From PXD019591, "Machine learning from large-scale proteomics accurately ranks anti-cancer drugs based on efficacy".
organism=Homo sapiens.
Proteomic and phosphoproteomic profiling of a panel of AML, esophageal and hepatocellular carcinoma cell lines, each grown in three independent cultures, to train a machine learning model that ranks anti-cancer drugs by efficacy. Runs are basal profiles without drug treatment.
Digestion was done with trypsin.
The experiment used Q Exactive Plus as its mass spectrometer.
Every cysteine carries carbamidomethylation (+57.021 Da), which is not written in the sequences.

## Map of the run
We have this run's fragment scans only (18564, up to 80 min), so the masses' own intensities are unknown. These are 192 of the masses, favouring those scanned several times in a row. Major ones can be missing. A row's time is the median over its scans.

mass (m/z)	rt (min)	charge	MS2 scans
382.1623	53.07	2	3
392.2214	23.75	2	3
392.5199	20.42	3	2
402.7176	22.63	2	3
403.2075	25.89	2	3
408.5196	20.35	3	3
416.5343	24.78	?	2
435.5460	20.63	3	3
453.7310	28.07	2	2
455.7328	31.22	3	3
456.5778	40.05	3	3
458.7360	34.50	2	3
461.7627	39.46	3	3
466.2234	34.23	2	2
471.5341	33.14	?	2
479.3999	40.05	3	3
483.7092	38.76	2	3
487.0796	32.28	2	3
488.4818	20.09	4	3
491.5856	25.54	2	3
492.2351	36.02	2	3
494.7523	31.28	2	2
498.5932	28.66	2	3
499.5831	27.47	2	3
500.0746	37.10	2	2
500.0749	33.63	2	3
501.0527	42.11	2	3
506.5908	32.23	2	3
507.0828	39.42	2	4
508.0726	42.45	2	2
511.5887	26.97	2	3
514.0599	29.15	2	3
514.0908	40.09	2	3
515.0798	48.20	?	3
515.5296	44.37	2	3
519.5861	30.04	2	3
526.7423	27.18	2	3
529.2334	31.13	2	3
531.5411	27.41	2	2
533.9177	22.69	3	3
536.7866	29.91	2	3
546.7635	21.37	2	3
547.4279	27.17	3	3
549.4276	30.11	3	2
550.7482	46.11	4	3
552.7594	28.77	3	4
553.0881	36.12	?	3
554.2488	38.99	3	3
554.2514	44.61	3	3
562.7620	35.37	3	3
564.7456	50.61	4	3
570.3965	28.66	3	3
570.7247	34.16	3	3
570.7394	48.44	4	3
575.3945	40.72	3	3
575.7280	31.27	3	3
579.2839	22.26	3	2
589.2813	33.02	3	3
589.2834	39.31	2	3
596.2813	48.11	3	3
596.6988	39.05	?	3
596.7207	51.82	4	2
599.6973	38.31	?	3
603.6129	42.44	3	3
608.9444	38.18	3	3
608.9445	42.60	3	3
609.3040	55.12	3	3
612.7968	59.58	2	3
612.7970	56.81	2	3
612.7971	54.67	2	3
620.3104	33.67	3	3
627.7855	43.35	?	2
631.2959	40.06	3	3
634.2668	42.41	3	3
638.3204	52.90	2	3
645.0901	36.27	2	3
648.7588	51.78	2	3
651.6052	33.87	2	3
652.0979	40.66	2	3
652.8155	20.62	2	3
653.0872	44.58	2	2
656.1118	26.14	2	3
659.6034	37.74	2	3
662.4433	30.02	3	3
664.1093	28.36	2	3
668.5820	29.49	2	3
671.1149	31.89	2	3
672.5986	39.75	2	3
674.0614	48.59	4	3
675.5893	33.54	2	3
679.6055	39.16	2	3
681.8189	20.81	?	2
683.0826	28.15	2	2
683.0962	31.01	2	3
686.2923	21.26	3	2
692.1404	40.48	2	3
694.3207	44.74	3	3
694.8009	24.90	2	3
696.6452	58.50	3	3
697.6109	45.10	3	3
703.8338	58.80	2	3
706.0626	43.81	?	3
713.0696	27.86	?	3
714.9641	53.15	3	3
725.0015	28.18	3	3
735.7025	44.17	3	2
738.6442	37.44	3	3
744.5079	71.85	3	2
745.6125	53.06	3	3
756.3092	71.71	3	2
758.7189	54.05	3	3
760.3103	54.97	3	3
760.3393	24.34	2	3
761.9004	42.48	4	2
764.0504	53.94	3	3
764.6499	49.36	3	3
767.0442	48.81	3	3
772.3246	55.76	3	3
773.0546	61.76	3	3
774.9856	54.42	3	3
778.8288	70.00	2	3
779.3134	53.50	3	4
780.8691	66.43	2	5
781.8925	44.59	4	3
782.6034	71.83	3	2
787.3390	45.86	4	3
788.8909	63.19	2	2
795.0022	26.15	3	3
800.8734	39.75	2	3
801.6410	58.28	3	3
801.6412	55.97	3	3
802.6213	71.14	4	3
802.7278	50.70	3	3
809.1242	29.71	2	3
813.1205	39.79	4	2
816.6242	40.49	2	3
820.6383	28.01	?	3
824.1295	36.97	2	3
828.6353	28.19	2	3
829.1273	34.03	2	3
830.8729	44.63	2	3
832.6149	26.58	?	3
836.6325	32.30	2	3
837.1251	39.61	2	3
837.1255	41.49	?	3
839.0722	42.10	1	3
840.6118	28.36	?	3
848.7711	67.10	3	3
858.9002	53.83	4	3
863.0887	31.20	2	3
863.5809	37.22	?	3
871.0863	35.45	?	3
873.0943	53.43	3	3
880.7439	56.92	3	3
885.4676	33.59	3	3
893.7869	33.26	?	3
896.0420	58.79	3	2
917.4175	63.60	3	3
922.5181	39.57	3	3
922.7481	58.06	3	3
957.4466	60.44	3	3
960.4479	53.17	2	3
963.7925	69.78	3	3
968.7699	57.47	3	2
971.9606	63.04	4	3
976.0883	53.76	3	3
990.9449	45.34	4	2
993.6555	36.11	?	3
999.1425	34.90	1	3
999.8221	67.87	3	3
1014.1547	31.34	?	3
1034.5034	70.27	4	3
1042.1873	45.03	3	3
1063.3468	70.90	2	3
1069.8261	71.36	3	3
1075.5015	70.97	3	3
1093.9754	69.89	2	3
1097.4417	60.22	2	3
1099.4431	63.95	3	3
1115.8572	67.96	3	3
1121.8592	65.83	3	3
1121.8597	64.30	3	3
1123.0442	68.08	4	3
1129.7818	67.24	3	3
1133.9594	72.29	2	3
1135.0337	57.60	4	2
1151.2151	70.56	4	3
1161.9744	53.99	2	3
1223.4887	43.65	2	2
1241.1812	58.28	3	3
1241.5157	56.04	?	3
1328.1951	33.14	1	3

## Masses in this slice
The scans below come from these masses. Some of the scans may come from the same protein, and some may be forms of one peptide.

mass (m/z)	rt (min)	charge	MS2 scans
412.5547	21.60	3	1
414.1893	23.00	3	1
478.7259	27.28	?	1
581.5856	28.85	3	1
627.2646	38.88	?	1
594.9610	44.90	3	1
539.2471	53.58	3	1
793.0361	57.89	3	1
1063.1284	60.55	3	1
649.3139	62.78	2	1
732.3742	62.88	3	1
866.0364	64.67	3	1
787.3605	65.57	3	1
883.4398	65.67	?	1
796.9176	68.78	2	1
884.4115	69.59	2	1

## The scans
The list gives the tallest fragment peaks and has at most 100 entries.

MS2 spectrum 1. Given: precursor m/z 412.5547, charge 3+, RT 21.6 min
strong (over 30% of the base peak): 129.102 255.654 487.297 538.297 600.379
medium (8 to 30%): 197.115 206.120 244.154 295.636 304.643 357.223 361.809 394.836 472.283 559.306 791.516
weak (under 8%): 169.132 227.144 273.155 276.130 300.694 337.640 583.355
Marked peaks:
487.297: y4
244.154: y4++
600.379: y5 +L
300.694: y5++
583.355: y5-NH3
538.297: b5-H3PO4
Rank 1: QQVS[+79.9663]LLAQRL
Confidence: 0.60
Other candidates: something else (0.40)
From: Histone-lysine N-methyltransferase 2D (KMT2D, O14686), if the peptide is right

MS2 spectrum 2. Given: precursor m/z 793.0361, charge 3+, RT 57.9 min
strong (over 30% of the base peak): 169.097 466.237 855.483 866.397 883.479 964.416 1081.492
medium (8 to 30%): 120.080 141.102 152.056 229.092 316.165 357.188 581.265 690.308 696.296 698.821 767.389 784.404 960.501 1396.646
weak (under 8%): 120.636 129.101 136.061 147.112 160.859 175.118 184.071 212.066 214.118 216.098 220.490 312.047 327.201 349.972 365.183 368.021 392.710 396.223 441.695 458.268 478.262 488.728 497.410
Marked peaks:
175.118: y1 +R
466.237: y4 +YGA
581.265: y5 +D
696.296: y6 +D
866.397: y8 +GL
1081.492: y10 +SQ
1396.646: y13 +PAF
698.821: y13++
441.695: b7++
488.728: y9-H2O++
690.308: y13-NH3++
357.188: b6-H3PO4++
784.404: b7-H3PO4
392.710: b7-H3PO4++
883.479: b8-H3PO4
964.416: b8-NH3
141.102: PA-CO internal
169.097: PA internal
216.098: SQ internal
316.165: PAF internal
120.080: imm(F)
Rank 1: QRPYS[+79.9663]VAVPAFSQGLDDYGAR
Confidence: 0.90
Other candidates: none found
From: BAR/IMD domain-containing adapter protein 2 (BAIAP2, Q9UQB8)

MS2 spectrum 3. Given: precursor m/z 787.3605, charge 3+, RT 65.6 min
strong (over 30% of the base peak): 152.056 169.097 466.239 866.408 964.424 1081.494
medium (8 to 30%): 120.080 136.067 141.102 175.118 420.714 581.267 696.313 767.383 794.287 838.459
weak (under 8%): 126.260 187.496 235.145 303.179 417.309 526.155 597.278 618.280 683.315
Relative to scan 2, this peptide measures about 17.03 Da lighter. Recurring here: scan 2's y1, y4, y5, y8 and y10.
Marked peaks:
175.118: y1 +R
303.179: y3 +GA
466.239: y4 +Y
581.267: y5 +D
866.408: y8 +GLD
1081.494: y10 +SQ
964.424: b8
597.278: b5-H3PO4
767.383: b7-H3PO4
141.102: PA-CO internal
169.097: PA internal
120.080: imm(F)
Rank 1: [-17.0265]-QRPYS[+79.9663]VAVPAFSQGLDDYGAR
Confidence: 0.90
Other candidates: none found
From: BAR/IMD domain-containing adapter protein 2 (BAIAP2, Q9UQB8)

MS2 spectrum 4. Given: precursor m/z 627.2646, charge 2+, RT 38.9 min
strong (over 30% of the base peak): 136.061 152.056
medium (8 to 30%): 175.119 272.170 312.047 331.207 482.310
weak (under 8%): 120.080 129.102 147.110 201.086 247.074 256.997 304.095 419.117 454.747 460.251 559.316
Marked peaks:
175.119: y1 +R
272.170: y2 +P
482.310: y4 +PL
247.074: b2 +MD
304.095: b3 +G
Rank 1: MDGEATS[+79.9663]PLPR
Confidence: 0.80
Other candidates: MDGEAT[+79.9663]SPLPR (0.15)
The site of the modification is ambiguous.
From: Pleckstrin homology-like domain family B member 1 (PHLDB1, Q86UU1)

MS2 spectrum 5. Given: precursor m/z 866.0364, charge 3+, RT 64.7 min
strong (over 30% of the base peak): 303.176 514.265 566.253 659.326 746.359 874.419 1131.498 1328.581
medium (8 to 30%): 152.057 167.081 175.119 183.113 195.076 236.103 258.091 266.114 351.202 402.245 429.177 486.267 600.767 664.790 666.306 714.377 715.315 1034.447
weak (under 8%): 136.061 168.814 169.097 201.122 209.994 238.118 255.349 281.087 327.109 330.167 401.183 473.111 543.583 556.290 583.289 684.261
Marked peaks:
175.119: y1 +R
303.176: y2 +Q
402.245: y3 +V
659.326: y5 +PC
330.167: y5++
746.359: y6 +S
874.419: y7 +Q
1034.447: y8 +C
1131.498: y9 +P
566.253: y9++
281.087: b2 +LS[+79.9663]
600.767: y10-H3PO4++
1328.581: y12-H3PO4
664.790: y12-H3PO4++
715.315: y13-H3PO4++
183.113: b2-H3PO4
351.202: b4-H3PO4
514.265: b5-H3PO4
714.377: b7-H3PO4
169.097: PA internal
201.122: SL internal
258.091: PC internal
Rank 1: LS[+79.9663]PAYSLGSLTGAS[+79.9663]PCQSPCVQR
Confidence: 0.95
Other candidates: none found
From: Pleckstrin homology-like domain family B member 1 (PHLDB1, Q86UU1)

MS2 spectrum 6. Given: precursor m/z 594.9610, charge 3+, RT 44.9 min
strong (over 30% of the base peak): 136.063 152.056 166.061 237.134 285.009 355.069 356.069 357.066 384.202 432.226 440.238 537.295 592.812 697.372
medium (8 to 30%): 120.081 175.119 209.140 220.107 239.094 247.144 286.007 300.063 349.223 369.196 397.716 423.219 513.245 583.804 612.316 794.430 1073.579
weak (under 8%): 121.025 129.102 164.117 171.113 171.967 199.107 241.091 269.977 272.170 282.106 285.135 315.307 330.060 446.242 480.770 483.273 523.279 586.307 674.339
Marked peaks:
175.119: y1 +R
369.196: y3 +GH
440.238: y4 +A
697.372: y7 +TGV
794.430: y8 +P
397.716: y8++
237.134: b2 +VH
384.202: b3 +F
483.273: b4 +V
612.316: b5 +E
432.226: y9-H3PO4++
1073.579: y11-H3PO4
537.295: y11-H3PO4++
446.242: b8-H3PO4++
209.140: a2
171.113: VA internal
199.107: PT internal
247.144: FV internal
285.135: HF internal
513.245: HFVE internal
120.081: imm(F)
Rank 1: VHFVEPLS[+79.9663]PTGVAGHR
Confidence: 0.99
Other candidates: none found
From: Calmodulin-regulated spectrin-associated protein 1 (CAMSAP1, Q5T5Y3)

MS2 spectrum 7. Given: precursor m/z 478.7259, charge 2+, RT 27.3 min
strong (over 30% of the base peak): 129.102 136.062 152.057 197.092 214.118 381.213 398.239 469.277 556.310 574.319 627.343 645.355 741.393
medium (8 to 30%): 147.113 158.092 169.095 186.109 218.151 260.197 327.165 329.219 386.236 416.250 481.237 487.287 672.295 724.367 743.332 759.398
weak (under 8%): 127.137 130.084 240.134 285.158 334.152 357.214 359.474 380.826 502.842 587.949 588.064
Marked peaks:
147.113: y1 +K
260.197: y2 +L
672.295: y6
743.332: y7 +A
214.118: b2 +VN
285.158: b3 +A
129.102: y1-H2O
130.084: y1-NH3
329.219: y3-H3PO4
416.250: y4-H3PO4
487.287: y5-H3PO4
574.319: y6-H3PO4
645.355: y7-H3PO4
759.398: y8-H3PO4
197.092: b2-NH3
Rank 1: VNASASS[+79.9663]LK
Confidence: 0.75
Other candidates: VNASAS[+79.9663]SLK (0.20)
The site of the modification is ambiguous.
From: Fascin (FSCN1, Q16658)

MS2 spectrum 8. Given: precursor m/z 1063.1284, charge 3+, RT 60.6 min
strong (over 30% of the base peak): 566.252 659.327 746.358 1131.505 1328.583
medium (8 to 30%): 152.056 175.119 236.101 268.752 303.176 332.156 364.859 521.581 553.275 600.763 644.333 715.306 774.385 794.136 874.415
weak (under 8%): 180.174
Against scan 5, the neutral mass is about 591.28 Da heavier. The peaks in common include that scan's y1, y2, y5, y6, y7, y9 and y9++.
Marked peaks:
175.119: y1 +R
303.176: y2 +Q
659.327: y5 +PCV
746.358: y6 +S
874.415: y7 +Q
1131.505: y9 +PC
566.252: y9++
600.763: y10-H3PO4++
1328.583: y12-H3PO4
774.385: b8-H3PO4
553.275: b11-H3PO4++
Rank 1: GSFSGRLS[+79.9663]PAYSLGSLTGAS[+79.9663]PCQSPCVQR
Confidence: 0.55
Other candidates: GSFS[+79.9663]GRLSPAYSLGSLTGAS[+79.9663]PCQSPCVQR (0.15); GS[+79.9663]FSGRLSPAYSLGSLTGAS[+79.9663]PCQSPCVQR (0.15); something else (0.15)
The site of the modification is ambiguous.
From: Pleckstrin homology-like domain family B member 1 (PHLDB1, Q86UU1)

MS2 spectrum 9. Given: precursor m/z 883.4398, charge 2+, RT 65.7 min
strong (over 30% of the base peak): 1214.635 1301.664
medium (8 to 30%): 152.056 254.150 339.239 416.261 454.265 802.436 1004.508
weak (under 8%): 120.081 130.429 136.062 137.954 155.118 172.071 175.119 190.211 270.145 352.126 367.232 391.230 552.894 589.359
Marked peaks:
175.119: y1 +R
416.261: y3 +LQ
802.436: y7
1004.508: y9 +SD
1214.635: y11 +PL
1301.664: y12 +S
352.126: b3 +ALS[+79.9663]
254.150: b3-H3PO4
367.232: b4-H3PO4
454.265: b5-H3PO4
Rank 1: ALS[+79.9663]ISPLSDASLDLQR
Confidence: 0.90
Other candidates: none found
From: Zinc finger protein GLI2 (GLI2, P10070)

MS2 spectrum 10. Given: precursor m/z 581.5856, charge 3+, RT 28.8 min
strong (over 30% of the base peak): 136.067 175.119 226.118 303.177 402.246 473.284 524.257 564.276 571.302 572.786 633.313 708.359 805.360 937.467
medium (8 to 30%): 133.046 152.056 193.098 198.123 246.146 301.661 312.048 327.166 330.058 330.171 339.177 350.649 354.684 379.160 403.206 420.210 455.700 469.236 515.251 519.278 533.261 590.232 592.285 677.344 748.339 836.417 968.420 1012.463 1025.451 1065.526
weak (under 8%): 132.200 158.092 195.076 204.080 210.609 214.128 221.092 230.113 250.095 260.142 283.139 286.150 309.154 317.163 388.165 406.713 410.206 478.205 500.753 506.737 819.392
Marked peaks:
175.119: y1 +R
303.177: y3 +GA
402.246: y4 +V
473.284: y5 +A
633.313: y6 +C
317.163: y6++
748.339: y7 +D
805.360: y8 +G
968.420: y9 +Y
1025.451: y10 +G
214.128: b2 +GR
388.165: b7++
158.092: y1-NH3
286.150: y3-NH3
420.210: b4-H3PO4
210.609: b4-H3PO4++
519.278: b5-H3PO4
260.142: b5-H3PO4++
350.649: b6-H2O++
677.344: b7-H3PO4
339.177: b7-H3PO4++
379.160: b7-H2O++
1012.463: b10-H3PO4
506.737: b10-H3PO4++
Rank 1: GRHS[+79.9663]VTGYGDCAVGAR
Confidence: 0.99
Other candidates: none found
From: LIM domain-containing protein ajuba (AJUBA, Q96IF1)

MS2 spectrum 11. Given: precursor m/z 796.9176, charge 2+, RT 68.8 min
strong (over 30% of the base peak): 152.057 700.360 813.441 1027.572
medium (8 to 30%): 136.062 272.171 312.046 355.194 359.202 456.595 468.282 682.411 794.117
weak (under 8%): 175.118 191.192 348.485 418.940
Marked peaks:
175.118: y1 +R
700.360: y6
813.441: y7 +L
1027.572: y9 +TL
355.194: b4-H3PO4
468.282: b5-H3PO4
682.411: b7-H3PO4
Rank 1: LS[+79.9663]TAITLLPLEEGR
Confidence: 0.45
Other candidates: LST[+79.9663]AITLLPLEEGR (0.40)
The site of the modification is ambiguous.
From: Pleckstrin homology-like domain family B member 1 (PHLDB1, Q86UU1)

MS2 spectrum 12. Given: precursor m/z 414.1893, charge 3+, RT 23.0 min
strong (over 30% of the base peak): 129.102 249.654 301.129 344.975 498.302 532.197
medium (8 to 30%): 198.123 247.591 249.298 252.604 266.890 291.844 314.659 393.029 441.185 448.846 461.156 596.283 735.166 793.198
Marked peaks:
596.283: y5
301.129: b2 +YH
461.156: b3 +C
532.197: b4 +A
129.102: y1-H2O
498.302: y5-H3PO4
249.654: y5-H3PO4++
Rank 1: YHCAIPGS[+79.9663]KK
Confidence: 0.90
Other candidates: none found
From: Intermembrane lipid transfer protein VPS13C (VPS13C, Q709C8)

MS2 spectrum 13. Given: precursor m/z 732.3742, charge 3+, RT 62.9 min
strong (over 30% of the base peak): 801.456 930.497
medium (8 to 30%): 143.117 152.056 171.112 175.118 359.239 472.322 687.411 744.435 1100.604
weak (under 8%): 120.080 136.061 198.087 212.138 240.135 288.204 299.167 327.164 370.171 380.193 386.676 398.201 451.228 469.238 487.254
Marked peaks:
175.118: y1 +R
288.204: y2 +L
359.239: y3 +A
472.322: y4 +L
687.411: y6 +SQ
744.435: y7 +G
801.456: y8 +G
930.497: y9 +E
1100.604: y11 +GL
487.254: b6
198.087: b3-H2O
370.171: b5-H2O
469.238: b6-H2O
143.117: GL-CO internal
171.112: GL internal
Rank 1: AGSATVLSGS[+79.9663]IAGLEGGSQLALR
Confidence: 0.35
Other candidates: AGSATVLS[+79.9663]GSIAGLEGGSQLALR (0.35); AGS[+79.9663]ATVLSGSIAGLEGGSQLALR (0.10); AGSAT[+79.9663]VLSGSIAGLEGGSQLALR (0.05)
The site of the modification is ambiguous.
From: Unconventional myosin-XVIIIa (MYO18A, Q92614)

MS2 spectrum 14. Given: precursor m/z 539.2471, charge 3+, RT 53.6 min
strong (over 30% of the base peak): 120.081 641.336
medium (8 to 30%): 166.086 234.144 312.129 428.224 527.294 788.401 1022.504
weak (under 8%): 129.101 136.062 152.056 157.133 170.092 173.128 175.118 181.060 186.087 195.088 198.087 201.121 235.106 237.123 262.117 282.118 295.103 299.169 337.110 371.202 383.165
Marked peaks:
234.144: y2 +SK
371.202: y3 +H
428.224: y4 +G
527.294: y5 +V
641.336: y6 +N
788.401: y7 +F
1022.504: y9 +SF
129.101: y1-H2O
198.087: b2-H3PO4
312.129: b3-H3PO4
383.165: b4-H3PO4
173.128: IS-CO internal
186.087: NA internal
195.088: GH internal
201.121: IS internal
235.106: SF internal
262.117: FN internal
282.118: GHS internal
299.169: NAI internal
120.081: imm(F)
Rank 1: S[+79.9663]QNAISFFNVGHSK
Confidence: 0.99
Other candidates: none found
From: Oxysterol-binding protein-related protein 11 (OSBPL11, Q9BXB4)

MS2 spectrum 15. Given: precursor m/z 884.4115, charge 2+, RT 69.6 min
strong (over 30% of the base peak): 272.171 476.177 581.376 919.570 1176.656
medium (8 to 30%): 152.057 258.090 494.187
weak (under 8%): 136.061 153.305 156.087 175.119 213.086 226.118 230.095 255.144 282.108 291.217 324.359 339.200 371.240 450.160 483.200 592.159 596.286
Marked peaks:
175.119: y1 +R
272.171: y2 +P
371.240: y3 +V
581.376: y5 +PL
919.570: y8 +PQL
1176.656: y10 +PC
213.086: b2 +[-17.0265]-QT
592.159: b5 +S[+79.9663]PD
255.144: y2-NH3
282.108: b3-H3PO4
494.187: b5-H3PO4
226.118: PQ internal
230.095: PC-CO internal
258.090: PC internal
339.200: PQL internal
483.200: PCPQ internal
596.286: PCPQL internal
Rank 1: [-17.0265]-QTS[+79.9663]PDPCPQLPLVPR
Confidence: 0.98
Other candidates: none found
From: Endoribonuclease ZC3H12A (ZC3H12A, Q5D1E8)

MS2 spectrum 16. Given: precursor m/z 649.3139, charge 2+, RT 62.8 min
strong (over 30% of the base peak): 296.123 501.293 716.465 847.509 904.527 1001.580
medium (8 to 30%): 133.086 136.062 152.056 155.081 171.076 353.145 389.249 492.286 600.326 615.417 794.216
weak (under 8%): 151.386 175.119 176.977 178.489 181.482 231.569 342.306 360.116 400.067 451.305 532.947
Marked peaks:
175.119: y1 +R
389.249: y3 +TI
615.417: y5 +LL
716.465: y6 +T
847.509: y7 +M
904.527: y8 +G
1001.580: y9 +P
501.293: y9++
492.286: y9-H2O++
296.123: b3-H3PO4
353.145: b4-H3PO4
600.326: precursor-H3PO4++
155.081: PG internal
Rank 1: S[+79.9663]EPGMTLLTIR
Confidence: 0.99
Other candidates: none found
From: Axin interactor, dorsalization-associated protein (AIDA, Q96BJ3)

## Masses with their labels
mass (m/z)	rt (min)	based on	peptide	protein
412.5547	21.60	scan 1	QQVS[+79.9663]LLAQRL (uncertain)	KMT2D, if the peptide is right
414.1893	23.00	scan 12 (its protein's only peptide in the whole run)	YHCAIPGS[+79.9663]KK	VPS13C (rests on one peptide)
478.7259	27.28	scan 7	VNASASS[+79.9663]LK (site uncertain)	FSCN1
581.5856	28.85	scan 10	GRHS[+79.9663]VTGYGDCAVGAR	AJUBA
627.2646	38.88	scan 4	MDGEATS[+79.9663]PLPR (site uncertain)	PHLDB1
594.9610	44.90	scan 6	VHFVEPLS[+79.9663]PTGVAGHR	CAMSAP1
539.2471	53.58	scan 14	S[+79.9663]QNAISFFNVGHSK	OSBPL11
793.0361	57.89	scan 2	QRPYS[+79.9663]VAVPAFSQGLDDYGAR	BAIAP2
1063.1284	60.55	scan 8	GSFSGRLS[+79.9663]PAYSLGSLTGAS[+79.9663]PCQSPCVQR (site uncertain)	PHLDB1
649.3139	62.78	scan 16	S[+79.9663]EPGMTLLTIR	AIDA
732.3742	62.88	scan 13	AGSATVLSGS[+79.9663]IAGLEGGSQLALR (site uncertain)	MYO18A
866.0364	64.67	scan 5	LS[+79.9663]PAYSLGSLTGAS[+79.9663]PCQSPCVQR	PHLDB1
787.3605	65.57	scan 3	[-17.0265]-QRPYS[+79.9663]VAVPAFSQGLDDYGAR	BAIAP2
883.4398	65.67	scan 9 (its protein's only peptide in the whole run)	ALS[+79.9663]ISPLSDASLDLQR	GLI2 (rests on one peptide)
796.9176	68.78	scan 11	LS[+79.9663]TAITLLPLEEGR (site uncertain)	PHLDB1
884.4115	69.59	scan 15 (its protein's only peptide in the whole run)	[-17.0265]-QTS[+79.9663]PDPCPQLPLVPR	ZC3H12A (rests on one peptide)

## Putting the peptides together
- Scans 4, 5, 8 and 11: 4 peptides of Pleckstrin homology-like domain family B member 1 (PHLDB1, Q86UU1). These scans cover residues 50-63, 532-560 and 965-975 of its 1377 residues.